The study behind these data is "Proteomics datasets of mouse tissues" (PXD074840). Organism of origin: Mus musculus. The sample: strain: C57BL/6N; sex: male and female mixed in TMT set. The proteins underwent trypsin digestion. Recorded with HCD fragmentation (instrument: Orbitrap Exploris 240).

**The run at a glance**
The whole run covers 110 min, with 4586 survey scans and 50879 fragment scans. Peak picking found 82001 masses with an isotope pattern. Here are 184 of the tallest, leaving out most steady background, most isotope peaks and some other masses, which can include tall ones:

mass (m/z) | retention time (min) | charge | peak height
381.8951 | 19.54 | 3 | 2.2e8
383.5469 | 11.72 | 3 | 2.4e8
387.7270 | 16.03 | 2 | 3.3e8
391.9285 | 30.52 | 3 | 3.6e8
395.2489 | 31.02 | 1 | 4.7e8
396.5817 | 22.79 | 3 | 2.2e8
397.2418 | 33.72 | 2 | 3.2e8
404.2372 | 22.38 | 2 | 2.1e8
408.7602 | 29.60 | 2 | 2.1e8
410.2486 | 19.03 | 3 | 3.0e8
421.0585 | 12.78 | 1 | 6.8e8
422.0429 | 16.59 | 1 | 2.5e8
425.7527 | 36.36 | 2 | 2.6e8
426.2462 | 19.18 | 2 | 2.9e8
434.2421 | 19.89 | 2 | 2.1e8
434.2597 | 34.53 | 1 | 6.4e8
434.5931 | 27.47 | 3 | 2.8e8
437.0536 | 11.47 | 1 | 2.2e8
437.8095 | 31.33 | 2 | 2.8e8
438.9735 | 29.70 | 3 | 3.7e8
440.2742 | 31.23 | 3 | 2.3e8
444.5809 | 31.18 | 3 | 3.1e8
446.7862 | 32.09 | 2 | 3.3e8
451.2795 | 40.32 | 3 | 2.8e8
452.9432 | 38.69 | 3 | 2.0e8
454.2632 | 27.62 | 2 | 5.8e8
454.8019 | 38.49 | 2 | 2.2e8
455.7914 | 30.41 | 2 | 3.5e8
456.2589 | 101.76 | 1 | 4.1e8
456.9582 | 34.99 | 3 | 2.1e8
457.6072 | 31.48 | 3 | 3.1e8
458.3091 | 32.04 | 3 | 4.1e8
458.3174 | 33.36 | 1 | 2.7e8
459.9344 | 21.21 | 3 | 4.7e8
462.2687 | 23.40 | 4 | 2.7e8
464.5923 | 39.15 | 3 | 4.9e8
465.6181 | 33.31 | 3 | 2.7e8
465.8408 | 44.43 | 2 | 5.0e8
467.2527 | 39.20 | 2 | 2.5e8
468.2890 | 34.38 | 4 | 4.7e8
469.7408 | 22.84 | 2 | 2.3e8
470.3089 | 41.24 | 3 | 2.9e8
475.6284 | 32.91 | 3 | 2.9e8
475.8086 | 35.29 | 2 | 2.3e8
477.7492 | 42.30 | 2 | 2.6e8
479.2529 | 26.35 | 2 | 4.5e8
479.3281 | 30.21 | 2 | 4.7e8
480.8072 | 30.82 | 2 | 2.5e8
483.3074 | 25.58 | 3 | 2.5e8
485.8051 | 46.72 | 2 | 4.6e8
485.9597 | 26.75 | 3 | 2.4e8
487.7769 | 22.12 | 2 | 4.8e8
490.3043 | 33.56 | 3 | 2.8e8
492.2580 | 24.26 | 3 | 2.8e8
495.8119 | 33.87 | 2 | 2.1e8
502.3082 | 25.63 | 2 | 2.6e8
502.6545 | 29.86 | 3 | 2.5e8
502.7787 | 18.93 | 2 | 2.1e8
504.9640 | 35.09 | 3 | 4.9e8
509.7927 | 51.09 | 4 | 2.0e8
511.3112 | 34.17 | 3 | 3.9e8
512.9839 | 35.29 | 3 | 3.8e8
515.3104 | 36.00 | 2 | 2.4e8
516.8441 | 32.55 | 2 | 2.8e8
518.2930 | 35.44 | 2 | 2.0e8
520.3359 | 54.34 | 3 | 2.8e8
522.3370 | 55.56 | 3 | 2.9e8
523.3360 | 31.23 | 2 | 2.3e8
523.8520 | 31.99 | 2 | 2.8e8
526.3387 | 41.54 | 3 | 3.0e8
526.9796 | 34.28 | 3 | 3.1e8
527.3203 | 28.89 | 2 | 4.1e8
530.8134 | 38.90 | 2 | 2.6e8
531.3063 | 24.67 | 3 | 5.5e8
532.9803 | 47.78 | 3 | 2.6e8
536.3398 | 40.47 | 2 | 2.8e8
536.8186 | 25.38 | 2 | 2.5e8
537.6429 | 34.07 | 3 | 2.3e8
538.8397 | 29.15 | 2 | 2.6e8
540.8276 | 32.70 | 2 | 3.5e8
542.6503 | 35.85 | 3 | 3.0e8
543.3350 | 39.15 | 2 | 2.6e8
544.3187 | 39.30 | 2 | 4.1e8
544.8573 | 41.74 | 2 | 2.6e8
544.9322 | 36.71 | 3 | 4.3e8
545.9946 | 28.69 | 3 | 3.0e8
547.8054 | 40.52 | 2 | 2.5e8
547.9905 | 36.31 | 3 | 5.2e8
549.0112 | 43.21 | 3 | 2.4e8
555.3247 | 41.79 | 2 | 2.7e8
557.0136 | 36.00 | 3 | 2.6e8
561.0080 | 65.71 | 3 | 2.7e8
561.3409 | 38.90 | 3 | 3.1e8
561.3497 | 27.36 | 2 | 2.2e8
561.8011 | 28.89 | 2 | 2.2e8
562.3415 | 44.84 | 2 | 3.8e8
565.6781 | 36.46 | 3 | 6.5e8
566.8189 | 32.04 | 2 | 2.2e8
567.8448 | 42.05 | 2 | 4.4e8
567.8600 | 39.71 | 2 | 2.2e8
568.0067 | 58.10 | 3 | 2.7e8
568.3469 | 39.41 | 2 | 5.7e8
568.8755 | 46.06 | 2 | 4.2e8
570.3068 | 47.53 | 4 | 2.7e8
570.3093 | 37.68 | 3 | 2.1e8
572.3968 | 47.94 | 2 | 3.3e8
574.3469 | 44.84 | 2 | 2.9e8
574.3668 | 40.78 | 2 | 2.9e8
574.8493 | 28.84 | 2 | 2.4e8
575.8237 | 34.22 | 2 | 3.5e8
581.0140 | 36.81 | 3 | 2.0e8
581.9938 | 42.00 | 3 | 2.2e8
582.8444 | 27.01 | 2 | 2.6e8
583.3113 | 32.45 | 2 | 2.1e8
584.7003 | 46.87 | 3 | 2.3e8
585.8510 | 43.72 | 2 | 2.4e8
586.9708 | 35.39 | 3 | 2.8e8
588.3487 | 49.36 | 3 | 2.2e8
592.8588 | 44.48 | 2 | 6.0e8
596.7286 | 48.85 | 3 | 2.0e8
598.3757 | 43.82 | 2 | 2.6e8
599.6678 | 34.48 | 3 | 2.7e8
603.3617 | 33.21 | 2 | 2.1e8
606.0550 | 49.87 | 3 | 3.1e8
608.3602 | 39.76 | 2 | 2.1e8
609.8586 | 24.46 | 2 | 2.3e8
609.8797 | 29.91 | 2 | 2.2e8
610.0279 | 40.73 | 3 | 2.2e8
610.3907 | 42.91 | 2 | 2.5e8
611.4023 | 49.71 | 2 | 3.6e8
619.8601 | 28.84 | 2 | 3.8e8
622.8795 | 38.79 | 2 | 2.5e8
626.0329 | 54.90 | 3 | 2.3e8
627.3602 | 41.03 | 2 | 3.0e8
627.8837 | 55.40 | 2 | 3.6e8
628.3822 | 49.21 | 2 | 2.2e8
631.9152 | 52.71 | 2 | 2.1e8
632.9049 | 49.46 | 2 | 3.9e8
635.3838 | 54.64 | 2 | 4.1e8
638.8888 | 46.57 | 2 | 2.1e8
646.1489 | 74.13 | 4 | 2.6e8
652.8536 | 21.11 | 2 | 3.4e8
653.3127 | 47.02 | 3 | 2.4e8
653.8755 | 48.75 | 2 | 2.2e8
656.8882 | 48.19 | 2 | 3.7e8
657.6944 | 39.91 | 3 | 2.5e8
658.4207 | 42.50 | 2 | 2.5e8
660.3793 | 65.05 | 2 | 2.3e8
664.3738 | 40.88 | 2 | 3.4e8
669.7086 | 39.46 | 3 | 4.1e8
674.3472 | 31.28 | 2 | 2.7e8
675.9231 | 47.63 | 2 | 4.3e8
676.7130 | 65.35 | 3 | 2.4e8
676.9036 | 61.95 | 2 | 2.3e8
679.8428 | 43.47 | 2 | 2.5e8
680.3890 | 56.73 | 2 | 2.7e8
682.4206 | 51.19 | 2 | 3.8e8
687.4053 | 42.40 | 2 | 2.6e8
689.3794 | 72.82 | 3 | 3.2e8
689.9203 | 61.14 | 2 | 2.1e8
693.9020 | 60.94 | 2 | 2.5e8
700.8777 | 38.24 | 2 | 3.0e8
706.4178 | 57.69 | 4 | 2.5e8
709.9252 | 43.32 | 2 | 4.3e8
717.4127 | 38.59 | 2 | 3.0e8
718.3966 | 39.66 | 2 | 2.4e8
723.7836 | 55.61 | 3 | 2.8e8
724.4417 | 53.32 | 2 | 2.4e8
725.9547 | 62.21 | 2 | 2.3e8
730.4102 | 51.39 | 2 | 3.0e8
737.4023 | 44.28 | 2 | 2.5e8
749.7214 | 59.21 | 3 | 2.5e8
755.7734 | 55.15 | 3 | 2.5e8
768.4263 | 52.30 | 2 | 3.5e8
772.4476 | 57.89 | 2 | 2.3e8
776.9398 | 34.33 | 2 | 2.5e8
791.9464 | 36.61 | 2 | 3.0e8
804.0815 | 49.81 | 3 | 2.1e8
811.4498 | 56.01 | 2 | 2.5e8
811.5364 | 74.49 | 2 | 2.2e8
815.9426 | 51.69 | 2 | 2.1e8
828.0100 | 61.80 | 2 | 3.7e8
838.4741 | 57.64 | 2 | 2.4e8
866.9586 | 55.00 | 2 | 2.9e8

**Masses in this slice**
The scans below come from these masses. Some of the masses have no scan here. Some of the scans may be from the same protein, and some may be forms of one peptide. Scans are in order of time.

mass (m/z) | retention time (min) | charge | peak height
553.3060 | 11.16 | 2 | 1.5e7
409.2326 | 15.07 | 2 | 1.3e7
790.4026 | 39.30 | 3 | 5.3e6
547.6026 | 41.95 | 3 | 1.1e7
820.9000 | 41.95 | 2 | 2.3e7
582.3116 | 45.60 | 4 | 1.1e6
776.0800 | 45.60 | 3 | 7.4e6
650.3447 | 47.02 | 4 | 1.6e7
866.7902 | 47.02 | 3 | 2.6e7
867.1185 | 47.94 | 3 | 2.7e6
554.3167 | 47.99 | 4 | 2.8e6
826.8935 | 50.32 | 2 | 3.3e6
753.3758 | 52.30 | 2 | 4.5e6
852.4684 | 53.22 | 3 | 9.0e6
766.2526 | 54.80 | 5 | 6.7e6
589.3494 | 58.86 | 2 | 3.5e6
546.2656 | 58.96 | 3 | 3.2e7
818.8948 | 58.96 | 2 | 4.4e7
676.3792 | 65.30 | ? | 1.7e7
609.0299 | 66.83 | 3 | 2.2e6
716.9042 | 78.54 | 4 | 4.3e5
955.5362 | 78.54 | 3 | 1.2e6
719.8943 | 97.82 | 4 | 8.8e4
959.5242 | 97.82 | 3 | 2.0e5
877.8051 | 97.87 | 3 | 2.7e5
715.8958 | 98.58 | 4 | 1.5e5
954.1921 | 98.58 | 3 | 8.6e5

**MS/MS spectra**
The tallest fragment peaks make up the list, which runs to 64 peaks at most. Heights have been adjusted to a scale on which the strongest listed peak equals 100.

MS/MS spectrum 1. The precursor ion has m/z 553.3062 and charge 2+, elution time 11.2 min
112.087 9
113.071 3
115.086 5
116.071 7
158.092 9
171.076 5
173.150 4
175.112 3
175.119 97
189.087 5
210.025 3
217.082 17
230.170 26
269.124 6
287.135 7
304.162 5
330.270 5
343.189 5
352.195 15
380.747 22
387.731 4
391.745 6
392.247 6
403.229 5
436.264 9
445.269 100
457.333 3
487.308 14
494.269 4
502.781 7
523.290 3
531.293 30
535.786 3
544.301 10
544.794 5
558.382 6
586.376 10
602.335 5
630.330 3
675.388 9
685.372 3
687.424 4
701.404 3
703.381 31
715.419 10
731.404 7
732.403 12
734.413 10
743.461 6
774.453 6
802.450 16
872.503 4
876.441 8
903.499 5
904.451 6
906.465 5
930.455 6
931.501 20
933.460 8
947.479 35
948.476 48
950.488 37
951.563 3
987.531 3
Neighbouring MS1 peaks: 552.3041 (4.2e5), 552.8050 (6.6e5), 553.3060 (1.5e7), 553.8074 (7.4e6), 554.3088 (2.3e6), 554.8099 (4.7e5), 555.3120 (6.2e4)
Fragment annotation: y1 (175.12) | y2 (304.16) | y3 (403.23) | y4^2+ (380.75) | y5^2+ (445.27) | y6^2+ (502.78) | b2 (217.08) | b4 (703.38) | b4^2+ (352.20) | b5 (802.45) | b6 (931.50) | y1-17 (158.09) | y2-17 (287.14) | y4-17 (743.46) | y5-17 (872.50) | y5-18^2+ (436.26) | y6-17 (987.53) | y6-17^2+ (494.27) | b4-18 (685.37) | b4-18^2+ (343.19) | a2 (189.09) | a4 (675.39) | a5 (774.45) | a6 (903.50) | parent-18^2+ (544.30) | parent-17^2+ (544.79) | K[+229.1629]V internal (457.33) | EK[+229.1629] internal (487.31) | EK[+229.1629]V internal (586.38) | DEK[+229.1629] internal (602.34) | DEK[+229.1629]V internal (701.40) | EK[+229.1629]VE internal (715.42) | R-17 immonium (112.09) | intact tag (230.17)
Candidate: TDEK[+229.1629]VER
Estimated probability: 0.99

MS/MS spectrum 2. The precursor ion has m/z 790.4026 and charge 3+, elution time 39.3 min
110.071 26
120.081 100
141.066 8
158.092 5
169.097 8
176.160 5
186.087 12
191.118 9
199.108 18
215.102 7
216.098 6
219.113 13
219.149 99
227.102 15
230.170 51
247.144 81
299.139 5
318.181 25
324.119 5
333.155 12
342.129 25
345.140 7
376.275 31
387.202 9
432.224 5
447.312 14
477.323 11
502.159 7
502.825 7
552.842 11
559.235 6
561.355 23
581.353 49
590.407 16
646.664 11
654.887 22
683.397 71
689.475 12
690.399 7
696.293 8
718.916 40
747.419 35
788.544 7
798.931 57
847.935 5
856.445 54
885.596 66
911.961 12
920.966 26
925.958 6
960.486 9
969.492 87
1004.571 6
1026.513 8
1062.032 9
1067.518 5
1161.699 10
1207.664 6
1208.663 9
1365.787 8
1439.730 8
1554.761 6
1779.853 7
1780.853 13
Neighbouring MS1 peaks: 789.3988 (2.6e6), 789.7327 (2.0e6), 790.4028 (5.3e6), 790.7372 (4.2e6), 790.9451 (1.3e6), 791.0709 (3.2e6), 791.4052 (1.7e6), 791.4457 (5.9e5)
Fragment annotation: y1 (376.28) | y2 (447.31) | y3 (561.36) | y4 (690.40) | y5 (747.42) | y6^2+ (552.84) | y7 (1161.70) | y7^2+ (581.35) | y8^2+ (654.89) | y9 (1365.79) | y9^2+ (683.40) | y10^2+ (718.92) | y11^2+ (798.93) | y12^2+ (856.45) | y13^2+ (920.97) | y14^2+ (969.49) | y15^2+ (1026.51) | y16^2+ (1062.03) | b2 (247.14) | b3 (318.18) | b4 (432.22) | y12-17^2+ (847.94) | y13-18^2+ (911.96) | y14-18^2+ (960.49) | a2 (219.15) | AN-28 internal (158.09) | AN internal (186.09) | FA-28 internal (191.12) | PE-28 internal (199.11) | FA internal (219.11) | PE internal (227.10) | PED-18 internal (324.12) | FAN internal (333.16) | PED internal (342.13) | PEDC[+57.0215] internal (502.16) | F immonium (120.08) | intact tag (230.17)
Candidate: VFANPEDC[+57.0215]AGFGK[+229.1629]GENAK[+229.1629]
Estimated probability: 0.99

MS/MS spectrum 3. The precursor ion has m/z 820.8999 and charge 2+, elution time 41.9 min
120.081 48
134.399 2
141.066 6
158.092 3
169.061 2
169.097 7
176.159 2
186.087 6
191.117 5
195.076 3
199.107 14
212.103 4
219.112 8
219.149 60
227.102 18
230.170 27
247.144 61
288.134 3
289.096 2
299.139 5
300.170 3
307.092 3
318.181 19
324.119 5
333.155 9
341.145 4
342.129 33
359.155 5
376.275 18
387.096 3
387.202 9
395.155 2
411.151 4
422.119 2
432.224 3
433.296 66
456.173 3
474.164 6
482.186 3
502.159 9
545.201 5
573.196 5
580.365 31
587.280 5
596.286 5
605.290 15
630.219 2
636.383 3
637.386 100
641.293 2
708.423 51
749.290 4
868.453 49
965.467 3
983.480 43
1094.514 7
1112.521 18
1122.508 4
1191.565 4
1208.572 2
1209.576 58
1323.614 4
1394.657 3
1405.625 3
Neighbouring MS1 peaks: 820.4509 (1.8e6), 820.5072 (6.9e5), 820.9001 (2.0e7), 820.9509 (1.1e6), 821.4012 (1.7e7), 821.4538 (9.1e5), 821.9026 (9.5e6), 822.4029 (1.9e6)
Against scan 2, the neutral mass is about 728.40 Da lighter. Shared peaks include that scan's b2, b3, b4 and y1. Moved by the same mass, divided by the ion's charge: scan 2's y7 to 433.30 (y2 here), y9 to 637.39 (y4 here), y14^2+ to 605.29 (y9^2+ here).
Fragment annotation: y1 (376.28) | y2 (433.30) | y3 (580.37) | y4 (637.39) | y5 (708.42) | y6 (868.45) | y7 (983.48) | y8 (1112.52) | y9 (1209.58) | y9^2+ (605.29) | y10 (1323.61) | y11 (1394.66) | b2 (247.14) | b3 (318.18) | b4 (432.22) | y7-18 (965.47) | y8-18 (1094.51) | y9-18 (1191.57) | y9-18^2+ (596.29) | b3-18 (300.17) | b6-17 (641.29) | a2 (219.15) | AN-28 internal (158.09) | AN internal (186.09) | FA-28 internal (191.12) | PE-28 internal (199.11) | NP internal (212.10) | FA internal (219.11) | PE internal (227.10) | C[+57.0215]AG internal (289.10) | PED-18 internal (324.12) | FAN internal (333.16) | NPE internal (341.15) | PED internal (342.13) | NPED internal (456.17) | PEDC[+57.0215] internal (502.16) | PEDC[+57.0215]A internal (573.20) | PEDC[+57.0215]AG internal (630.22) | F immonium (120.08) | intact tag (230.17)
Candidate: VFANPEDC[+57.0215]AGFGK[+229.1629]
Estimated probability: 0.99

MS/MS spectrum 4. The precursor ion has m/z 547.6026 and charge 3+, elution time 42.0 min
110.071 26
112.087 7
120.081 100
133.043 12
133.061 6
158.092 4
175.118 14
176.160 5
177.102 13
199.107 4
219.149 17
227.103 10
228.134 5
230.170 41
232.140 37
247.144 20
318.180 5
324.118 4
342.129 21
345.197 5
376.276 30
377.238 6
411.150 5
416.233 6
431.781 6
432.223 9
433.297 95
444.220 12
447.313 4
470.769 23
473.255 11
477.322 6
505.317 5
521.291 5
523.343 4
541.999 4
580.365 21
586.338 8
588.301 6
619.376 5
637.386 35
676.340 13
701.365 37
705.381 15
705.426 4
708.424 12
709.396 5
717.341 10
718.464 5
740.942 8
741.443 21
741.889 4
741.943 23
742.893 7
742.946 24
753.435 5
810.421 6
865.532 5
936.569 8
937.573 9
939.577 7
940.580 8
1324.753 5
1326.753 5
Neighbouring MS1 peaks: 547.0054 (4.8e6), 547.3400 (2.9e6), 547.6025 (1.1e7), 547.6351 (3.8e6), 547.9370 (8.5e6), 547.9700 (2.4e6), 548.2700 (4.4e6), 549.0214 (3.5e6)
The same neutral mass as scan 3, in a different charge state and at about the same time. The peaks in common include scan 3's b2, b3, b4, y1, y2, y3, y4 and y5.
Fragment annotation: y1 (376.28) | y2 (433.30) | y3 (580.37) | y4 (637.39) | y5 (708.42) | b2 (247.14) | b3 (318.18) | b4 (432.22) | y4-18 (619.38) | a2 (219.15) | PED-18 internal (324.12) | PED internal (342.13) | F immonium (120.08) | C(cam) immonium (133.04) | intact tag (230.17)
Candidate: VFANPEDC[+57.0215]AGFGK[+229.1629]
Estimated probability: 0.99

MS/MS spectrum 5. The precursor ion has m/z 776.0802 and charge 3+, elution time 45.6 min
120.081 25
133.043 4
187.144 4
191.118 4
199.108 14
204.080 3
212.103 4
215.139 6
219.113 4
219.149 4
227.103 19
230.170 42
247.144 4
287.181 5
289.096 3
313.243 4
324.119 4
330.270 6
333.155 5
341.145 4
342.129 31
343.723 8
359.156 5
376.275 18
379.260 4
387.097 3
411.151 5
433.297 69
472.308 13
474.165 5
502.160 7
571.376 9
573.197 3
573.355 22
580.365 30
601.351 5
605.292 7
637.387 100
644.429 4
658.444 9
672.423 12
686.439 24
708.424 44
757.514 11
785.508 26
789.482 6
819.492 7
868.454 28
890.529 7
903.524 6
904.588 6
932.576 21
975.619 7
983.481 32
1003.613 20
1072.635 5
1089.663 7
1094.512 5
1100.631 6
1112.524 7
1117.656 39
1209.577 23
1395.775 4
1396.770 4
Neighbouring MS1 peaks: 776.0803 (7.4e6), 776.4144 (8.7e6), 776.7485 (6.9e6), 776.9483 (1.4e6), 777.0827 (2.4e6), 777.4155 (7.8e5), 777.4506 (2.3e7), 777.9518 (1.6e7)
Compared with scan 4, this peptide measures about 685.43 Da heavier. The peaks in common include that scan's y1, y2, y3, y4 and y5. Shifted by that mass: scan 4's b2 to 932.58 (b6 here), b3 to 1003.61 (b7 here), b4 to 1117.66 (b8 here).
Fragment annotation: y1 (376.28) | y2 (433.30) | y3 (580.37) | y4 (637.39) | y5 (708.42) | y6 (868.45) | y7 (983.48) | y8 (1112.52) | y9 (1209.58) | y9^2+ (605.29) | b2 (215.14) | b4 (686.44) | b4^2+ (343.72) | b5 (785.51) | b6 (932.58) | b7 (1003.61) | b8 (1117.66) | y8-18 (1094.51) | b8-17 (1100.63) | a2 (187.14) | a4 (658.44) | a5 (757.51) | a7 (975.62) | a8 (1089.66) | FA-28 internal (191.12) | PE-28 internal (199.11) | NP internal (212.10) | FA internal (219.11) | VF-28 internal (219.15) | PE internal (227.10) | VF internal (247.14) | C[+57.0215]AG internal (289.10) | PED-18 internal (324.12) | FAN internal (333.16) | NPE internal (341.15) | PED internal (342.13) | NK[+229.1629] internal (472.31) | PEDC[+57.0215] internal (502.16) | NK[+229.1629]V internal (571.38) | PEDC[+57.0215]A internal (573.20) | TNK[+229.1629] internal (573.36) | TNK[+229.1629]V internal (672.42) | F immonium (120.08) | C(cam) immonium (133.04) | intact tag (230.17)
Candidate: ITNK[+229.1629]VFANPEDC[+57.0215]AGFGK[+229.1629]
Estimated probability: 0.99

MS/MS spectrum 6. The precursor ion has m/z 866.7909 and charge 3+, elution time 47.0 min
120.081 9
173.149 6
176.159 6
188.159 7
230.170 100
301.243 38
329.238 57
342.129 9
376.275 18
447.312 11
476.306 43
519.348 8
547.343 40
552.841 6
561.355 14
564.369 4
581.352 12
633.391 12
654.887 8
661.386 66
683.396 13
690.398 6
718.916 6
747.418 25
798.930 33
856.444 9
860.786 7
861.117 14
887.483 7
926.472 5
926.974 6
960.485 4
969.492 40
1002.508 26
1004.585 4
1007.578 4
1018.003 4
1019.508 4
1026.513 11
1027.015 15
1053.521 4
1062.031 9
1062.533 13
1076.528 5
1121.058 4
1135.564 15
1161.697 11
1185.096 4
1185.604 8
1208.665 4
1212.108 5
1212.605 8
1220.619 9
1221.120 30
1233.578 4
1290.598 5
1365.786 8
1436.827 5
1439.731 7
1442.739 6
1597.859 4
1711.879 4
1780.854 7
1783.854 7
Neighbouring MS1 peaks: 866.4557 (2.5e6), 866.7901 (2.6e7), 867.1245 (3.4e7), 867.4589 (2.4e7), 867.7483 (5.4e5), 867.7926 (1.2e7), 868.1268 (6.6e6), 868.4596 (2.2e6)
Relative to scan 2, the neutral mass is about 229.16 Da heavier. Shared peaks include that scan's y9, y9^2+, y10^2+, y11^2+, y12^2+, y14^2+, y15^2+ and y16^2+. Moved by the same mass: that scan's b2 to 476.31, b3 to 547.34, b4 to 661.39.
Fragment annotation: y1 (376.28) | y2 (447.31) | y3 (561.36) | y4 (690.40) | y5 (747.42) | y6^2+ (552.84) | y7 (1161.70) | y7^2+ (581.35) | y8^2+ (654.89) | y9 (1365.79) | y9^2+ (683.40) | y10 (1436.83) | y10^2+ (718.92) | y11^2+ (798.93) | y12 (1711.88) | y12^2+ (856.44) | y14^2+ (969.49) | y15^2+ (1026.51) | y16^2+ (1062.03) | y17^2+ (1135.56) | b1 (329.24) | b2 (476.31) | b3 (547.34) | b4 (661.39) | b6 (887.48) | b7 (1002.51) | b9 (1233.58) | b10 (1290.60) | b13^2+ (926.47) | b15^2+ (1019.51) | b16^2+ (1076.53) | y14-18^2+ (960.49) | y15-17^2+ (1018.00) | y16-17^2+ (1053.52) | a1 (301.24) | a3 (519.35) | a4 (633.39) | parent-18^3+ (860.79) | parent-17^3+ (861.12) | PED internal (342.13) | F immonium (120.08) | intact tag (230.17) | b13^2+ M+1 (926.97) | y15^2+ M+1 (1027.02) | y16^2+ M+1 (1062.53)
Candidate: [+229.1629]-VFANPEDC[+57.0215]AGFGK[+229.1629]GENAK[+229.1629]
Estimated probability: 0.99

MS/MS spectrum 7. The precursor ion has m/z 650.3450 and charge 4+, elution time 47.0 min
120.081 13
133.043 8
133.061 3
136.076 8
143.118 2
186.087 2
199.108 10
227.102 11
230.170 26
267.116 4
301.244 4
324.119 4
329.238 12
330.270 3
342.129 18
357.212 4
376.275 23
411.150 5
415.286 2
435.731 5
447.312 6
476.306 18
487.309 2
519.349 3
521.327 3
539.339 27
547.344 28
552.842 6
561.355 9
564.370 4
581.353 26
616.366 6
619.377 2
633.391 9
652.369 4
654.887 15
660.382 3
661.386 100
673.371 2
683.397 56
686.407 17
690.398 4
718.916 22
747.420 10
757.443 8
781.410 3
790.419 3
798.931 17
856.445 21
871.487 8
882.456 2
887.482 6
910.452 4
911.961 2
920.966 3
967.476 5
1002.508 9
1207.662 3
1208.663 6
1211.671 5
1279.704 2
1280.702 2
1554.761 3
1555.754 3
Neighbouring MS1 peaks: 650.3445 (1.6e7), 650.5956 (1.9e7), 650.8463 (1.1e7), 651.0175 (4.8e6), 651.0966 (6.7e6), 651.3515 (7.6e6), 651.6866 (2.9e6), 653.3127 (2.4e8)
Same neutral mass as scan 6, in a different charge state and at about the same time. The peaks in common include scan 6's y5, y6^2+, y7^2+, y8^2+, y9^2+, y10^2+, y11^2+ and y12^2+.
Fragment annotation: y1 (376.28) | y2 (447.31) | y3 (561.36) | y4 (690.40) | y5 (747.42) | y6^2+ (552.84) | y7^2+ (581.35) | y8^2+ (654.89) | y9^2+ (683.40) | y10^2+ (718.92) | y11^2+ (798.93) | y12^2+ (856.45) | y13^2+ (920.97) | b1 (329.24) | b2 (476.31) | b3 (547.34) | b4 (661.39) | b6 (887.48) | b7 (1002.51) | y4-17 (673.37) | y11-17^2+ (790.42) | y13-18^2+ (911.96) | a1 (301.24) | a3 (519.35) | a4 (633.39) | AN internal (186.09) | PE-28 internal (199.11) | PE internal (227.10) | PED-18 internal (324.12) | PED internal (342.13) | GK[+229.1629] internal (415.29) | GFGK[+229.1629] internal (619.38) | F immonium (120.08) | C(cam) immonium (133.04) | intact tag (230.17)
Candidate: [+229.1629]-VFANPEDC[+57.0215]AGFGK[+229.1629]GENAK[+229.1629]
Estimated probability: 0.99

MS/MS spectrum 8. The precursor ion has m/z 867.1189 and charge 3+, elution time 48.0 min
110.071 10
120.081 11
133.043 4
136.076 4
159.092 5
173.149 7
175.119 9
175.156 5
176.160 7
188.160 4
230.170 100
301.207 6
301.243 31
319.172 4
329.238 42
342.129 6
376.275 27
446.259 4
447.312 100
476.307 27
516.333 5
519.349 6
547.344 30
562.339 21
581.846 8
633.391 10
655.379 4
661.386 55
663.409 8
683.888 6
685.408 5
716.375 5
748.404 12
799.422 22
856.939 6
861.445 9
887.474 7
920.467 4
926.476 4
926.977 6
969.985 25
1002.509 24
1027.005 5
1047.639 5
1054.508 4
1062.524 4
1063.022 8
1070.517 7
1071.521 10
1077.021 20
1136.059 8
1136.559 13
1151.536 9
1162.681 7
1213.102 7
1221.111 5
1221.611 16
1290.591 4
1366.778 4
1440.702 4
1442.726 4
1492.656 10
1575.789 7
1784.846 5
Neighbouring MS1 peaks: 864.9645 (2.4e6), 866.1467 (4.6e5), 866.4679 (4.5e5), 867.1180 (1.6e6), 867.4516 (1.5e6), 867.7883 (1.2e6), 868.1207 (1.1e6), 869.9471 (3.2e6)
Compared with scan 7, this peptide measures about 0.98 Da heavier. Shared peaks include that scan's b1, b2, b3, b4, b6, b7, y1 and y2. Moved by the same mass, divided by the ion's charge: that scan's y3 to 562.34, y5 to 748.40, y7^2+ to 581.85, y8^2+ to 655.38, y9^2+ to 683.89.
Fragment annotation: y1 (376.28) | y2 (447.31) | y3 (562.34) | y5 (748.40) | y7 (1162.68) | y7^2+ (581.85) | y8^2+ (655.38) | y9 (1366.78) | y9^2+ (683.89) | y11^2+ (799.42) | y12^2+ (856.94) | y14^2+ (969.99) | y15^2+ (1027.01) | y16^2+ (1062.52) | y17^2+ (1136.06) | b1 (329.24) | b2 (476.31) | b3 (547.34) | b4 (661.39) | b6 (887.47) | b7 (1002.51) | b10 (1290.59) | b13^2+ (926.48) | b16^2+ (1077.02) | a1 (301.24) | a3 (519.35) | a4 (633.39) | parent-17^3+ (861.45) | PED internal (342.13) | F immonium (120.08) | C(cam) immonium (133.04) | intact tag (230.17) | b13^2+ M+1 (926.98) | y16^2+ M+1 (1063.02) | y17^2+ M+1 (1136.56)
Candidate: [+229.1629]-VFANPEDC[+57.0215]AGFGK[+229.1629]GEN[+0.9840]AK[+229.1629]
Estimated probability: 0.99

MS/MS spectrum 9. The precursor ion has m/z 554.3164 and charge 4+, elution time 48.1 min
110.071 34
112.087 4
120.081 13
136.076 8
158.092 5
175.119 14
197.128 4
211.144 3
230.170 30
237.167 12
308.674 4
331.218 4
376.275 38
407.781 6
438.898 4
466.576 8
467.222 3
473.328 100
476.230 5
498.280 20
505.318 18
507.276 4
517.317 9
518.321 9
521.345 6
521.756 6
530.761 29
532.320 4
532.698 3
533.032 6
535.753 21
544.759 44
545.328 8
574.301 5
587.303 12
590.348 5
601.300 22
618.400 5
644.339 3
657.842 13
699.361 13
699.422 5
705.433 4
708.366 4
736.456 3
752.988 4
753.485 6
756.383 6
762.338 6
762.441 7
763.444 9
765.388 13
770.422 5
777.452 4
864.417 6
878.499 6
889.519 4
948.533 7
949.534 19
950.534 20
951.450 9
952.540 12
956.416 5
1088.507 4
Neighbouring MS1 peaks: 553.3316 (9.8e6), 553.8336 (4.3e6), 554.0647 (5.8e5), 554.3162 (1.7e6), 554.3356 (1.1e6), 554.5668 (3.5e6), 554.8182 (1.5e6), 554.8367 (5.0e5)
Fragment annotation: y1 (376.28) | y2 (473.33) | y2^2+ (237.17) | b3 (507.28) | b4 (644.34) | b6 (864.42) | b7 (951.45) | b7^2+ (476.23) | b8 (1088.51) | b8^2+ (544.76) | b9^2+ (601.30) | b10^2+ (657.84) | b10^3+ (438.90) | b11^2+ (708.37) | b12^2+ (765.39) | y12-17^2+ (777.45) | b7-18^2+ (467.22) | b8-18^2+ (535.75) | b11-18^2+ (699.36) | b12-18^2+ (756.38) | VP internal (197.13) | H immonium (110.07) | Y immonium (136.08) | intact tag (230.17)
Candidate: [+229.1629]-YGGHGYSHILTNIVPK[+229.1629]
Estimated probability: 0.99

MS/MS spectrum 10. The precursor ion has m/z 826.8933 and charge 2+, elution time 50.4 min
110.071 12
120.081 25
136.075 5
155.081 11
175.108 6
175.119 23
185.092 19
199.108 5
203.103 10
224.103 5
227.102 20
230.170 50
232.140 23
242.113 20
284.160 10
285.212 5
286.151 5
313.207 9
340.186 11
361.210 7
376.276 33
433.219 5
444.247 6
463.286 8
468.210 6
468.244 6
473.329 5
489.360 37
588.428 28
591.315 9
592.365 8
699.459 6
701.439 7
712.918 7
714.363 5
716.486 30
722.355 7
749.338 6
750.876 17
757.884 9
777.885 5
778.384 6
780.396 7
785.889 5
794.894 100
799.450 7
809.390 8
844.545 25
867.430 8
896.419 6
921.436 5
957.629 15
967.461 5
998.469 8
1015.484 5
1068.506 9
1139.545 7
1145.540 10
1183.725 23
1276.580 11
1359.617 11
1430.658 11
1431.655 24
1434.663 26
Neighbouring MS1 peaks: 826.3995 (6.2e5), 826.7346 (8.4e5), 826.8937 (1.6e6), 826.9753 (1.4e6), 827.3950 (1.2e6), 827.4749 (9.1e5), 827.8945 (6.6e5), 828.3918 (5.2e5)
Fragment annotation: y1 (175.12) | y7 (780.40) | y8 (867.43) | y9 (998.47) | y10 (1145.54) | y11 (1276.58) | y2-17 (286.15) | y3-17 (433.22) | b2-64 (444.25) | b3-64 (591.32) | b4-64 (722.36) | b5-64 (809.39) | b6-64 (896.42) | b7-64 (967.46) | b8-64 (1068.51) | b9-64 (1139.55) | parent-64^2+ (794.89) | F immonium (120.08) | intact tag (230.17)
Candidate: [+229.1629]-M[+15.9949]MFMSSATAFQR
Estimated probability: 0.45
Also possible: [+229.1629]-MM[+15.9949]FMSSATAFQR, 0.45

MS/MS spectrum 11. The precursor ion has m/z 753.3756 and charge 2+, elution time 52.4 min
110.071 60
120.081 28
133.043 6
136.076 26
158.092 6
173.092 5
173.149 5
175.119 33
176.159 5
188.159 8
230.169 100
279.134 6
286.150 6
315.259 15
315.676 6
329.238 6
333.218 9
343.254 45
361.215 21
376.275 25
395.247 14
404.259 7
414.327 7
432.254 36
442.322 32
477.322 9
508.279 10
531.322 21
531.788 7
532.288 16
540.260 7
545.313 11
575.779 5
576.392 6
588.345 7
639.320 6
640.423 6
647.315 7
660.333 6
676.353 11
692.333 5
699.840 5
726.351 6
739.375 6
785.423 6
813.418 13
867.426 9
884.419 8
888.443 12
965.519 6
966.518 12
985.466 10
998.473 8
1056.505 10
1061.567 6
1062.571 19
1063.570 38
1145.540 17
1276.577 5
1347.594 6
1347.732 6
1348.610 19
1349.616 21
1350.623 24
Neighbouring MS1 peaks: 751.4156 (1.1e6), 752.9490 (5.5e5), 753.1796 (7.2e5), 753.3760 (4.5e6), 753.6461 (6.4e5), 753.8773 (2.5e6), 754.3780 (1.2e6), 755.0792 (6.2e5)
Fragment annotation: y1 (175.12) | y8 (867.43) | y9 (998.47) | y10 (1145.54) | b2 (508.28) | b3 (639.32) | b4 (726.35) | b6 (884.42) | b7 (985.47) | b8 (1056.51) | y1-17 (158.09) | y2-17 (286.15) | a1 (333.22) | F immonium (120.08) | intact tag (230.17)
Candidate: [+229.1629]-MFMSSATAFQR
Estimated probability: 0.99

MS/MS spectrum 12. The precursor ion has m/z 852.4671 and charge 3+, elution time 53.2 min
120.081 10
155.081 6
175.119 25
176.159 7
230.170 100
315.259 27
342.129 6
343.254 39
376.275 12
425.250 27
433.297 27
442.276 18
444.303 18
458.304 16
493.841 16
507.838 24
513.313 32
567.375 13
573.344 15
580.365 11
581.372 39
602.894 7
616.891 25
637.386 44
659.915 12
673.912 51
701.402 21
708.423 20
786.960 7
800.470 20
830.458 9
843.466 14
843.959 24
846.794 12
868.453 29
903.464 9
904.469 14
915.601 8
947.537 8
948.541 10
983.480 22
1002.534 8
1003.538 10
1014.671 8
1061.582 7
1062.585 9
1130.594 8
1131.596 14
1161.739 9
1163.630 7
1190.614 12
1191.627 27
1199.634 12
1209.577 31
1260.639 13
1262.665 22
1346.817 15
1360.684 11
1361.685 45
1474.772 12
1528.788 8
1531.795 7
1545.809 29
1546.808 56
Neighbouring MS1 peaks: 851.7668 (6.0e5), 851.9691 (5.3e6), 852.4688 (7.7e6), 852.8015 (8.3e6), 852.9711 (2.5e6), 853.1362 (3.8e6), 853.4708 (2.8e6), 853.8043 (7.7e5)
Against scan 5, the neutral mass is about 229.16 Da heavier. Shared peaks include scan 5's y1, y2, y3, y4, y5, y6, y7 and y9. Shifted by that mass, divided by the ion's charge: that scan's b2 to 444.30, b4 to 915.60, b4^2+ to 458.30, b5 to 1014.67, b6 to 1161.74.
Fragment annotation: y1 (376.28) | y2 (433.30) | y3 (580.37) | y4 (637.39) | y5 (708.42) | y6 (868.45) | y7 (983.48) | y9 (1209.58) | b1 (343.25) | b2 (444.30) | b4 (915.60) | b4^2+ (458.30) | b5 (1014.67) | b5^2+ (507.84) | b6 (1161.74) | b6^2+ (581.37) | b7^2+ (616.89) | b8 (1346.82) | b8^2+ (673.91) | b10^2+ (786.96) | a1 (315.26) | parent-17^3+ (846.79) | PED internal (342.13) | F immonium (120.08) | intact tag (230.17)
Candidate: [+229.1629]-ITNK[+229.1629]VFANPEDC[+57.0215]AGFGK[+229.1629]
Estimated probability: 0.99
Further peaks fit a co-eluting peptide: [+229.1629]-LTEQVFNEAPGIR, charge 2, m/z 851.97; its peaks: y1 (175.12) | y4 (442.28) | y5 (513.31) | b3 (573.34) | b4 (701.40) | b5 (800.47) | y8 (903.46) | b6 (947.54) | y9 (1002.53) | b7 (1061.58) | y10 (1130.59) | y12 (1360.68)

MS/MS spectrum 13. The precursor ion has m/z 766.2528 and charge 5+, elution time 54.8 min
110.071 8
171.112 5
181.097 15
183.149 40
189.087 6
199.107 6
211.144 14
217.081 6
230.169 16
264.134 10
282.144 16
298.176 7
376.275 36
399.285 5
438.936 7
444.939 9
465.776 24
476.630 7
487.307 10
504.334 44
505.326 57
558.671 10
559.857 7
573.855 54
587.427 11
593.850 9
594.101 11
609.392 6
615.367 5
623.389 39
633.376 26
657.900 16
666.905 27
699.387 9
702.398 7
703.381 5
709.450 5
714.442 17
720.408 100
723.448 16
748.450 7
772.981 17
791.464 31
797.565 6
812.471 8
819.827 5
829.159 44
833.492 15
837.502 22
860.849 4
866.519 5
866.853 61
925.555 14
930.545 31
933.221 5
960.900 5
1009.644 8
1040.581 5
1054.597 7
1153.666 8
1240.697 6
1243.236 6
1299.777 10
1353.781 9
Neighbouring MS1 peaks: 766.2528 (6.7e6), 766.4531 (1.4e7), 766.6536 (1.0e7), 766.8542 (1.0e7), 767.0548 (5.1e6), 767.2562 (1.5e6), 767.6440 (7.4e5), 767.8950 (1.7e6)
Fragment annotation: y1 (376.28) | y2 (504.33) | y3 (633.38) | y4 (720.41) | y5 (833.49) | y6 (930.55) | y6^2+ (465.78) | b1 (587.43) | b3 (797.57) | b3^2+ (399.29) | b5 (1009.64) | b5^2+ (505.33) | b6^2+ (573.86) | b7^2+ (623.39) | b8^2+ (666.91) | b8^3+ (444.94) | b9^2+ (723.45) | b10^2+ (772.98) | b11^2+ (837.50) | b11^3+ (558.67) | b14^3+ (748.45) | b15^3+ (791.46) | b16^2+ (1243.24) | b16^3+ (829.16) | b17^2+ (1299.78) | b17^3+ (866.85) | y2-17 (487.31) | y3-18 (615.37) | y4-18 (702.40) | y4-17 (703.38) | b8-18^2+ (657.90) | b9-18^2+ (714.44) | PT-28 internal (171.11) | PT-18 internal (181.10) | PL-28 internal (183.15) | SE-28 internal (189.09) | PT internal (199.11) | PL internal (211.14) | SE internal (217.08) | PIS internal (298.18) | EPK[+229.1629]D internal (699.39) | PK[+229.1629]DEI internal (812.47) | PK[+229.1629]DEIL internal (925.56) | H immonium (110.07) | intact tag (230.17)
Candidate: [+229.1629]-K[+229.1629]PLPDHVSIVEPK[+229.1629]DEILPTTPISEQK[+229.1629]
Estimated probability: 0.99

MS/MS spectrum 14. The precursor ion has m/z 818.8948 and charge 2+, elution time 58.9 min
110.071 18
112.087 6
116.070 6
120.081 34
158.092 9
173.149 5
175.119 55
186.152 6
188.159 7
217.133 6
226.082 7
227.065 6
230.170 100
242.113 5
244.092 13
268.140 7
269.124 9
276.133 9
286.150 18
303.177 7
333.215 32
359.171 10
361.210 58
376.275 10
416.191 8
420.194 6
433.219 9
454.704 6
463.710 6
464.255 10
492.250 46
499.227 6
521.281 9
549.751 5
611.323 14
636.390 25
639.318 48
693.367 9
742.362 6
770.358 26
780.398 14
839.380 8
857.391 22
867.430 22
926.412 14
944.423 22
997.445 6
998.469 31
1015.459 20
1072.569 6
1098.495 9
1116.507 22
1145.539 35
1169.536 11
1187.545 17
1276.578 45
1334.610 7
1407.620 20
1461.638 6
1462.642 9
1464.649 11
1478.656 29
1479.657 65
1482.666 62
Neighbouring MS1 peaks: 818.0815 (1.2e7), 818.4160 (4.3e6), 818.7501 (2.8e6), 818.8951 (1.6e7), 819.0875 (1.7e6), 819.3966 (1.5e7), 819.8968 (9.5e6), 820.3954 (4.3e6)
Against scan 11, the neutral mass is about 131.04 Da heavier. Shared peaks include that scan's y1, y8, y9 and y10. Moved by the same mass: that scan's b2 to 639.32 (b3 here), b3 to 770.36 (b4 here), b4 to 857.39 (b5 here), b6 to 1015.46 (b7 here), b7 to 1116.51 (b8 here).
Fragment annotation: y1 (175.12) | y2 (303.18) | y4 (521.28) | y6 (693.37) | y7 (780.40) | y8 (867.43) | y9 (998.47) | y10 (1145.54) | y11 (1276.58) | b1 (361.21) | b2 (492.25) | b3 (639.32) | b4 (770.36) | b5 (857.39) | b6 (944.42) | b7 (1015.46) | b8 (1116.51) | b9 (1187.55) | b10 (1334.61) | y1-17 (158.09) | y2-17 (286.15) | y3-17 (433.22) | b5-18 (839.38) | b6-18 (926.41) | b7-18 (997.45) | b8-18 (1098.50) | b9-18 (1169.54) | a1 (333.22) | a2 (464.26) | a3 (611.32) | a4 (742.36) | FQ internal (276.13) | R-17 immonium (112.09) | F immonium (120.08) | intact tag (230.17)
Candidate: [+229.1629]-MMFMSSATAFQR
Estimated probability: 0.99

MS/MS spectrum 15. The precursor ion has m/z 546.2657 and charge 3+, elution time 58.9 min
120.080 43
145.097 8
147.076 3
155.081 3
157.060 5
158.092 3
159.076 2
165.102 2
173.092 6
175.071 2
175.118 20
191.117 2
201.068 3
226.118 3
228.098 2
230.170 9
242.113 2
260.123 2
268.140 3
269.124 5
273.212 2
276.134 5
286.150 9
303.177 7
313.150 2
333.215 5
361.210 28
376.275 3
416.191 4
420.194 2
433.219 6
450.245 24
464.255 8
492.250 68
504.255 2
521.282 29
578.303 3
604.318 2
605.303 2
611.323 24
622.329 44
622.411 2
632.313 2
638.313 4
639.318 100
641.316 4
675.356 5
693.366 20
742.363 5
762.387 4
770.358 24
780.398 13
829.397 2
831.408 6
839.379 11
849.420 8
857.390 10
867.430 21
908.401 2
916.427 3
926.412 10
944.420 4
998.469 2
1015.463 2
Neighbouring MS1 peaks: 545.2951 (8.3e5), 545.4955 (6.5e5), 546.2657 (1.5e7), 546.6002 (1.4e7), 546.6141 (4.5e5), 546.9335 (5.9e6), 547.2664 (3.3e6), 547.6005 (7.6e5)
Same neutral mass as scan 14, at another charge and at about the same time. Recurring here: scan 14's b7, y1, y2, y4, y6, y7, y8 and y9.
Fragment annotation: y1 (175.12) | y2 (303.18) | y3 (450.25) | y4 (521.28) | y5 (622.33) | y6 (693.37) | y7 (780.40) | y8 (867.43) | y9 (998.47) | b1 (361.21) | b2 (492.25) | b3 (639.32) | b4 (770.36) | b5 (857.39) | b6 (944.42) | b7 (1015.46) | y1-17 (158.09) | y2-17 (286.15) | y3-17 (433.22) | y4-17 (504.26) | y5-18 (604.32) | y5-17 (605.30) | y6-18 (675.36) | y7-18 (762.39) | y8-18 (849.42) | b5-18 (839.38) | b6-18 (926.41) | a1 (333.22) | a2 (464.26) | a3 (611.32) | a4 (742.36) | a5 (829.40) | a6 (916.43) | AT-28 internal (145.10) | SS-28 internal (147.08) | AT-18 internal (155.08) | SS-18 internal (157.06) | SA internal (159.08) | AT internal (173.09) | SS internal (175.07) | SAT-18 internal (242.11) | SAT internal (260.12) | FQ internal (276.13) | F immonium (120.08) | intact tag (230.17)
Candidate: [+229.1629]-MMFMSSATAFQR
Estimated probability: 0.99

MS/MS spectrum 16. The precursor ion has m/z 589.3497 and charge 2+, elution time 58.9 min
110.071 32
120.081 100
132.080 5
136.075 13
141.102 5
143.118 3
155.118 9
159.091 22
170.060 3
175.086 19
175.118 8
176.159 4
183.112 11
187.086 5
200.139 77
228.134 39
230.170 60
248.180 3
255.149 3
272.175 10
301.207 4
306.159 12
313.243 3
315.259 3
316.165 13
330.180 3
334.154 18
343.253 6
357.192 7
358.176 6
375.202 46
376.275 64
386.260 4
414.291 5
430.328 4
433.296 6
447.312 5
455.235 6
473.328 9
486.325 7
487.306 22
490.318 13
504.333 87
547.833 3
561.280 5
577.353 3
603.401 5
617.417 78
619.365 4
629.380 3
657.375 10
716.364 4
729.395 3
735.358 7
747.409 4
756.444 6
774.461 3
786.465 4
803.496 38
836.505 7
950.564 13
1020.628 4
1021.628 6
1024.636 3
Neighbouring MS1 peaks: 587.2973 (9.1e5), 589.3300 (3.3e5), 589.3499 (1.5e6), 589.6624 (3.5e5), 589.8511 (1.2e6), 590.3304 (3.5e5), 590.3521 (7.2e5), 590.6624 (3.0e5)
Fragment annotation: y1 (376.28) | y2 (504.33) | y3 (617.42) | y4 (803.50) | y5 (950.56) | b2 (228.13) | b3 (375.20) | b4 (561.28) | y2-18 (486.33) | y2-17 (487.31) | y4-17 (786.47) | b3-18 (357.19) | b3-17 (358.18) | a2 (200.14) | FW-28 internal (306.16) | FW internal (334.15) | F immonium (120.08) | W immonium (159.09) | intact tag (230.17)
Candidate: NLFWIQK[+229.1629]
Estimated probability: 0.98

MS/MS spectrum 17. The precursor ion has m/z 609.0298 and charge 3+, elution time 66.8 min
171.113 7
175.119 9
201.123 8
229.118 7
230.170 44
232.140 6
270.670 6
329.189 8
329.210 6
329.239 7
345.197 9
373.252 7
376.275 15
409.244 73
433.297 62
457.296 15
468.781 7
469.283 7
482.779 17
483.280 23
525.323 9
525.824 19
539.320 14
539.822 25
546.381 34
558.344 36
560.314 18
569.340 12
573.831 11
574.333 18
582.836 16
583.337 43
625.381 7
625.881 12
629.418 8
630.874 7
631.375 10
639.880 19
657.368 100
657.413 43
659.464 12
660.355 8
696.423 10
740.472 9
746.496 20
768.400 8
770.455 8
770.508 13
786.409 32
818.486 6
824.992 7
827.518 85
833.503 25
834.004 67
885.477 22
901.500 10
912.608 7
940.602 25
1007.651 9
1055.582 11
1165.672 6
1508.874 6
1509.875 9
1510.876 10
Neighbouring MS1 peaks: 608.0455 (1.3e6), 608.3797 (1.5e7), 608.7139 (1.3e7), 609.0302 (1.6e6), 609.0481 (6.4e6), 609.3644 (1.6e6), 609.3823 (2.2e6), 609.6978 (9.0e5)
Fragment annotation: y1 (175.12) | y2 (232.14) | y5 (560.31) | y6 (657.37) | y6^2+ (329.19) | y7 (786.41) | y8 (885.48) | y10 (1055.58) | b1 (329.24) | b2 (457.30) | b3 (558.34) | b4 (657.41) | b6 (827.52) | b7 (940.60) | y7-18 (768.40) | a4 (629.42) | a7 (912.61) | intact tag (230.17)
Candidate: [+229.1629]-VQTVLGLVEPSQLGR
Estimated probability: 0.99

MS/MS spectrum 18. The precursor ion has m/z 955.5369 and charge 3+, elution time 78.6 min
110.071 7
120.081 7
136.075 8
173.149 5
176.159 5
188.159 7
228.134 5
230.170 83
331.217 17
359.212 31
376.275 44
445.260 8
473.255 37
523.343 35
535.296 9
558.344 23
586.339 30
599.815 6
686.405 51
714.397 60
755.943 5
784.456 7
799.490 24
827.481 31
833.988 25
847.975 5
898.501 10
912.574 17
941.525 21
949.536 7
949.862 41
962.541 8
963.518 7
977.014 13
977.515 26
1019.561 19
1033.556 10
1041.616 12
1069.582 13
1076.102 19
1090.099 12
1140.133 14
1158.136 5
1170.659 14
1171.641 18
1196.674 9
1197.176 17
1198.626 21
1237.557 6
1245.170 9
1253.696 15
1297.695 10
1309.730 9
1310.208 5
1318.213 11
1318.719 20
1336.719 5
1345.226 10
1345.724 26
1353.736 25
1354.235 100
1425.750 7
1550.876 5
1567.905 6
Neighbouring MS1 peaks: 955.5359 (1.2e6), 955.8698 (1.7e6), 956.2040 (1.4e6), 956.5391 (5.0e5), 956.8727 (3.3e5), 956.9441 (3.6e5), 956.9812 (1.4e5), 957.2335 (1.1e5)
Fragment annotation: y1 (376.28) | y2 (523.34) | y3 (686.41) | y4 (799.49) | y5 (912.57) | y6 (1041.62) | y7 (1170.66) | y10^2+ (755.94) | y11 (1567.91) | y11^2+ (784.46) | y12^2+ (833.99) | y14^2+ (962.54) | y15^2+ (1019.56) | y16^2+ (1076.10) | y17^2+ (1140.13) | y18^2+ (1196.67) | y19^2+ (1253.70) | b1 (359.21) | b2 (473.26) | b3 (586.34) | b4 (714.40) | b5 (827.48) | b6 (941.53) | b7 (1069.58) | b8 (1198.63) | b9 (1297.70) | b11 (1425.75) | b13^2+ (847.98) | b15^2+ (977.01) | b16^2+ (1033.56) | b17^2+ (1090.10) | b19^2+ (1245.17) | y8-17 (1309.73) | y11-17 (1550.88) | a1 (331.22) | a2 (445.26) | a3 (558.34) | parent-18^3+ (949.54) | parent-17^3+ (949.86) | NL internal (228.13) | F immonium (120.08) | Y immonium (136.08) | intact tag (230.17) | b15^2+ M+1 (977.52) | y18^2+ M+1 (1197.18)
Candidate: [+229.1629]-ENLQLNQEVGAIREELLYFK[+229.1629]
Estimated probability: 0.99

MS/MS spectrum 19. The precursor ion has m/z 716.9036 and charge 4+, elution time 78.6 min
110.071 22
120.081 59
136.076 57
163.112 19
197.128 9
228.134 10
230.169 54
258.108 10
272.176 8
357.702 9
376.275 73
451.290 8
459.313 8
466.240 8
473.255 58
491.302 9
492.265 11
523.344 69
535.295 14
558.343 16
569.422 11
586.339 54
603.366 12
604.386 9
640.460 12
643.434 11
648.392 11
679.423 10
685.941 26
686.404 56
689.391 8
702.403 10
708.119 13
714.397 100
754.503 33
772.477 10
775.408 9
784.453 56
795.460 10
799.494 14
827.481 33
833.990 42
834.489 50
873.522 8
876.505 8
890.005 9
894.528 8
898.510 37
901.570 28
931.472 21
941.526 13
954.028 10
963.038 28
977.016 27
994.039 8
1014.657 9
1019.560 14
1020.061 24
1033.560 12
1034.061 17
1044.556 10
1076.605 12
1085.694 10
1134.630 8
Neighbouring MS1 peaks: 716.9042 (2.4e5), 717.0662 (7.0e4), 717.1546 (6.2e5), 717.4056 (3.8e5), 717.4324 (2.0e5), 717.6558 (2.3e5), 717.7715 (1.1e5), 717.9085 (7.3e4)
Same neutral mass as scan 18, in a different charge state and at about the same time. Recurring here: that scan's b16^2+, y1, y2, y3, y4, y11^2+, y12^2+ and y15^2+.
Fragment annotation: y1 (376.28) | y2 (523.34) | y3 (686.40) | y4 (799.49) | y11^2+ (784.45) | y12^2+ (833.99) | y13^2+ (898.51) | y15^2+ (1019.56) | b2 (473.26) | b3 (586.34) | b4 (714.40) | b5 (827.48) | b6 (941.53) | b15^2+ (977.02) | b16^2+ (1033.56) | y13-17^2+ (890.01) | y14-17^2+ (954.03) | a3 (558.34) | NL internal (228.13) | QE internal (258.11) | F immonium (120.08) | Y immonium (136.08) | intact tag (230.17) | y12^2+ M+1 (834.49) | y15^2+ M+1 (1020.06) | b16^2+ M+1 (1034.06)
Candidate: [+229.1629]-ENLQLNQEVGAIREELLYFK[+229.1629]
Estimated probability: 0.99

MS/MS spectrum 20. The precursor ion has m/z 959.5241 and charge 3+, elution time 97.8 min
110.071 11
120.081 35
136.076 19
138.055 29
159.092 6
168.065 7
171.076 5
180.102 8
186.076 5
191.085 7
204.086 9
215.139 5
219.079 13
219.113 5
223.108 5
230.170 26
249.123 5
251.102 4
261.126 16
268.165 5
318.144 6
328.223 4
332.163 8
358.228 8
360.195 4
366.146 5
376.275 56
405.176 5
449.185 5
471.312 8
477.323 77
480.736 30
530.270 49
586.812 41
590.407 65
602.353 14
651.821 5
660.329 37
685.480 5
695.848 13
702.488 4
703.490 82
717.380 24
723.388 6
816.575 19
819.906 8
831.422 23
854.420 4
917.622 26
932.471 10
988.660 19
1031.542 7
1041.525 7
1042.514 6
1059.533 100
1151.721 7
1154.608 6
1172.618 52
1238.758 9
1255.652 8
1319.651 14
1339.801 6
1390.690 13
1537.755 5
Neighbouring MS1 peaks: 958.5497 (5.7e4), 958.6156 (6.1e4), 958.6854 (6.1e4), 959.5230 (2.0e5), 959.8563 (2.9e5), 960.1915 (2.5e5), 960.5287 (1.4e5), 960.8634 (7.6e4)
Fragment annotation: y1 (376.28) | y2 (477.32) | y3 (590.41) | y4 (703.49) | y5 (816.58) | y6 (917.62) | y7 (988.66) | y8 (1151.72) | y9 (1238.76) | y10 (1339.80) | b1 (358.23) | b2 (471.31) | b3 (602.35) | b4 (717.38) | b5 (831.42) | b7 (1059.53) | b8 (1172.62) | b9 (1319.65) | b10 (1390.69) | b11 (1537.76) | y4-18 (685.48) | b7-18 (1041.53) | b7-17 (1042.51) | b8-18 (1154.61) | b9-64 (1255.65) | a7 (1031.54) | M[+15.9949]A-28 internal (191.09) | TI internal (215.14) | M[+15.9949]A internal (219.08) | AF internal (219.11) | SY-28 internal (223.11) | FT internal (249.12) | SY internal (251.10) | LM[+15.9949] internal (261.13) | TII internal (328.22) | LM[+15.9949]A internal (332.16) | VLM[+15.9949] internal (360.20) | M[+15.9949]AF internal (366.15) | F immonium (120.08) | Y immonium (136.08) | intact tag (230.17)
Candidate: [+229.1629]-QLMDNEVLM[+15.9949]AFTSYATIILTK[+229.1629]
Estimated probability: 0.99

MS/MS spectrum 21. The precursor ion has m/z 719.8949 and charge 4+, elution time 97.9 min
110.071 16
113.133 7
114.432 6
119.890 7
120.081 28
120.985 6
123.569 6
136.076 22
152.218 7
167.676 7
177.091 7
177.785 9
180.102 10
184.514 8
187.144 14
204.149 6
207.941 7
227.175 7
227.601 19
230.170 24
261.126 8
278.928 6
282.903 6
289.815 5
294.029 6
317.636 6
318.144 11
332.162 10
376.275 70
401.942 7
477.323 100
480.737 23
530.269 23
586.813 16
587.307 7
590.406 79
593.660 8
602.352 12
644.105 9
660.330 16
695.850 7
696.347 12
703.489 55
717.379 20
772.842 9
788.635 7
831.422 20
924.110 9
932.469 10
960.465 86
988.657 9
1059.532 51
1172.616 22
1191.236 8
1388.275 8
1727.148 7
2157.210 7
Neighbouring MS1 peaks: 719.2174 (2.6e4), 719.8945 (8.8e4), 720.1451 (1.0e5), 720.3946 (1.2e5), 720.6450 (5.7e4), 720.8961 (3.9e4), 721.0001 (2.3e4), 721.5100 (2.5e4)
Same neutral mass as scan 20, in a different charge state and at about the same time. The peaks in common include scan 20's b5, b7, b8, y1, y2, y3, y4 and y7.
Fragment annotation: y1 (376.28) | y2 (477.32) | y3 (590.41) | y4 (703.49) | y7 (988.66) | b3 (602.35) | b4 (717.38) | b5 (831.42) | b6 (960.47) | b7 (1059.53) | b8 (1172.62) | a6 (932.47) | II internal (227.18) | LM[+15.9949] internal (261.13) | LM[+15.9949]A internal (332.16) | F immonium (120.08) | Y immonium (136.08) | intact tag (230.17)
Candidate: [+229.1629]-QLMDNEVLM[+15.9949]AFTSYATIILTK[+229.1629]
Estimated probability: 0.99

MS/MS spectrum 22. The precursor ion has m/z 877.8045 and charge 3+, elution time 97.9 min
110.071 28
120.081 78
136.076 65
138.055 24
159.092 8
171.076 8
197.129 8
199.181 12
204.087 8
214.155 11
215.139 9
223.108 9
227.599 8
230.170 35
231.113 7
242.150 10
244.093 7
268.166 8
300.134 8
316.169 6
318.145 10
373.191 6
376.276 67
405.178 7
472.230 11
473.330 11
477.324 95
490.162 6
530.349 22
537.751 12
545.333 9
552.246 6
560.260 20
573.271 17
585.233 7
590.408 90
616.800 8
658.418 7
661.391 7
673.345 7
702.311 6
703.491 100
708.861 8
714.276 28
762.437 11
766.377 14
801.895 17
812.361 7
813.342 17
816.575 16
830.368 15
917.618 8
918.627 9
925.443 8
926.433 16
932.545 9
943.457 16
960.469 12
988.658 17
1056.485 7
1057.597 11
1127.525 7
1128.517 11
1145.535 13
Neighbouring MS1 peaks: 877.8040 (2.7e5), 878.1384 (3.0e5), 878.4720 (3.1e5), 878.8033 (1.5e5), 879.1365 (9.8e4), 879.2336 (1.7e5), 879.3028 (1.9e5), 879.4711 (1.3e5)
Compared with scan 20, the neutral mass is about 245.16 Da lighter. Shared peaks include scan 20's y1, y2, y3, y4, y5, y6 and y7. Shifted by that mass: scan 20's b10 to 1145.54.
Fragment annotation: y1 (376.28) | y2 (477.32) | y3 (590.41) | y4 (703.49) | y5 (816.58) | y6 (917.62) | y7 (988.66) | b2 (242.15) | b3 (373.19) | b7 (830.37) | b8 (943.46) | b10 (1145.54) | b5-17 (585.23) | b6-17 (714.28) | b7-18 (812.36) | b7-17 (813.34) | b8-18 (925.44) | b8-17 (926.43) | b9-18 (1056.49) | b10-18 (1127.53) | a2 (214.16) | TI-18 internal (197.13) | TI internal (215.14) | NE internal (244.09) | LMA internal (316.17) | MDNE internal (490.16) | F immonium (120.08) | Y immonium (136.08) | intact tag (230.17)
Candidate: QLMDNEVLMAFTSYATIILTK[+229.1629]
Estimated probability: 0.99

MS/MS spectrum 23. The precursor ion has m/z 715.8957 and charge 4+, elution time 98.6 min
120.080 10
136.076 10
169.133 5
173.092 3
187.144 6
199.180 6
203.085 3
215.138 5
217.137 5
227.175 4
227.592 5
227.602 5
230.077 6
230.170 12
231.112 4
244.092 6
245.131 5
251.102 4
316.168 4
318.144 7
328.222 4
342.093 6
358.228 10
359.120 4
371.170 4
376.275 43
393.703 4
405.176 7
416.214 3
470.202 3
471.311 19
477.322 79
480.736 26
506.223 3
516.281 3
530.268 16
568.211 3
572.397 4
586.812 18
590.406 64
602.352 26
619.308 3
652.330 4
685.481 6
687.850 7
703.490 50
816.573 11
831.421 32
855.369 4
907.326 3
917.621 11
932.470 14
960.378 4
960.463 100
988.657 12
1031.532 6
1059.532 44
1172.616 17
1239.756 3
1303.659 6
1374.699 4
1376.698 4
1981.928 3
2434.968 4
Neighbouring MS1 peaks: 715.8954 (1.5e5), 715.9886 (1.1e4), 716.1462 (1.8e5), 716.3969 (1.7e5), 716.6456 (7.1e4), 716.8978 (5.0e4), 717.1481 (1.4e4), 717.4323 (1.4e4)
Against scan 22, the neutral mass is about 229.16 Da heavier. Recurring here: scan 22's y1, y2, y3, y4, y5, y6 and y7. Shifted by that mass: scan 22's b2 to 471.31, b3 to 602.35, b7 to 1059.53, b8 to 1172.62, b10 to 1374.70.
Fragment annotation: y1 (376.28) | y2 (477.32) | y3 (590.41) | y4 (703.49) | y5 (816.57) | y6 (917.62) | y7 (988.66) | b1 (358.23) | b2 (471.31) | b3 (602.35) | b5 (831.42) | b6 (960.46) | b7 (1059.53) | b8 (1172.62) | b9 (1303.66) | b10 (1374.70) | y3-18 (572.40) | y4-18 (685.48) | a6 (932.47) | a7 (1031.53) | AT internal (173.09) | TI-28 internal (187.14) | II-28 internal (199.18) | MA internal (203.09) | TI internal (215.14) | LM-28 internal (217.14) | II internal (227.18) | DN internal (230.08) | NE internal (244.09) | LM internal (245.13) | SY internal (251.10) | LMA internal (316.17) | TII internal (328.22) | DNE internal (359.12) | F immonium (120.08) | Y immonium (136.08) | intact tag (230.17)
Candidate: [+229.1629]-QLMDNEVLMAFTSYATIILTK[+229.1629]
Estimated probability: 0.99

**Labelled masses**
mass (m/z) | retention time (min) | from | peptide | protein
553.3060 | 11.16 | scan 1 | TDEK[+229.1629]VER | Mgst1
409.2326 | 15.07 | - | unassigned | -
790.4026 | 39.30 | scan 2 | VFANPEDC[+57.0215]AGFGK[+229.1629]GENAK[+229.1629] | Mgst1
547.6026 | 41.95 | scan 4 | VFANPEDC[+57.0215]AGFGK[+229.1629] | Mgst1
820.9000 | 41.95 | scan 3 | VFANPEDC[+57.0215]AGFGK[+229.1629] | Mgst1
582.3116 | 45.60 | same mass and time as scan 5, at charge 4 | ITNK[+229.1629]VFANPEDC[+57.0215]AGFGK[+229.1629] | Mgst1
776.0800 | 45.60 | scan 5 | ITNK[+229.1629]VFANPEDC[+57.0215]AGFGK[+229.1629] | Mgst1
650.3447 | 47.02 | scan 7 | [+229.1629]-VFANPEDC[+57.0215]AGFGK[+229.1629]GENAK[+229.1629] | Mgst1
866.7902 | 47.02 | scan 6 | [+229.1629]-VFANPEDC[+57.0215]AGFGK[+229.1629]GENAK[+229.1629] | Mgst1
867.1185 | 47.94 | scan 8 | [+229.1629]-VFANPEDC[+57.0215]AGFGK[+229.1629]GEN[+0.9840]AK[+229.1629] | Mgst1
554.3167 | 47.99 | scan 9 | [+229.1629]-YGGHGYSHILTNIVPK[+229.1629] | Pter
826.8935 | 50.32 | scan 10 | [+229.1629]-M[+15.9949]MFMSSATAFQR (site uncertain) | Mgst1
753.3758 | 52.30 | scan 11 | [+229.1629]-MFMSSATAFQR | Mgst1
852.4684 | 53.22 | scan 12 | [+229.1629]-ITNK[+229.1629]VFANPEDC[+57.0215]AGFGK[+229.1629] | Mgst1
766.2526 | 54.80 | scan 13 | [+229.1629]-K[+229.1629]PLPDHVSIVEPK[+229.1629]DEILPTTPISEQK[+229.1629] | Rps3
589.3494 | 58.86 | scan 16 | NLFWIQK[+229.1629] | Pter
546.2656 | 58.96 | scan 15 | [+229.1629]-MMFMSSATAFQR | Mgst1
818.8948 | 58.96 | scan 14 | [+229.1629]-MMFMSSATAFQR | Mgst1
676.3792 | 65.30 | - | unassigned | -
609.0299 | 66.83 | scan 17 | [+229.1629]-VQTVLGLVEPSQLGR | Pter
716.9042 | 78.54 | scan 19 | [+229.1629]-ENLQLNQEVGAIREELLYFK[+229.1629] | Pter
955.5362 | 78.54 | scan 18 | [+229.1629]-ENLQLNQEVGAIREELLYFK[+229.1629] | Pter
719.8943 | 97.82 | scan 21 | [+229.1629]-QLMDNEVLM[+15.9949]AFTSYATIILTK[+229.1629] | Mgst1
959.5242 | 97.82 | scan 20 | [+229.1629]-QLMDNEVLM[+15.9949]AFTSYATIILTK[+229.1629] | Mgst1
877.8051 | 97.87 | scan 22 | QLMDNEVLMAFTSYATIILTK[+229.1629] | Mgst1
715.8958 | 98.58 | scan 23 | [+229.1629]-QLMDNEVLMAFTSYATIILTK[+229.1629] | Mgst1
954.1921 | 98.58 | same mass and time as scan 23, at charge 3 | [+229.1629]-QLMDNEVLMAFTSYATIILTK[+229.1629] | Mgst1

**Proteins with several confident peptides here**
- Scans 1, 2, 3, 4, 5, 6, 7, 8, 10, 11, 12, 14, 15, 20, 21, 22 and 23: 7 peptides of Microsomal glutathione S-transferase 1 (Mgst1, Q91VS7). These scans cover residues 6-60 and 65-71 of its 155 residues.
- Scans 9, 16, 17, 18 and 19: 4 peptides of N-acetyltaurine hydrolase (Pter, Q60866). These scans cover residues 8-22, 56-62, 69-88 and 308-323 of its 349 residues.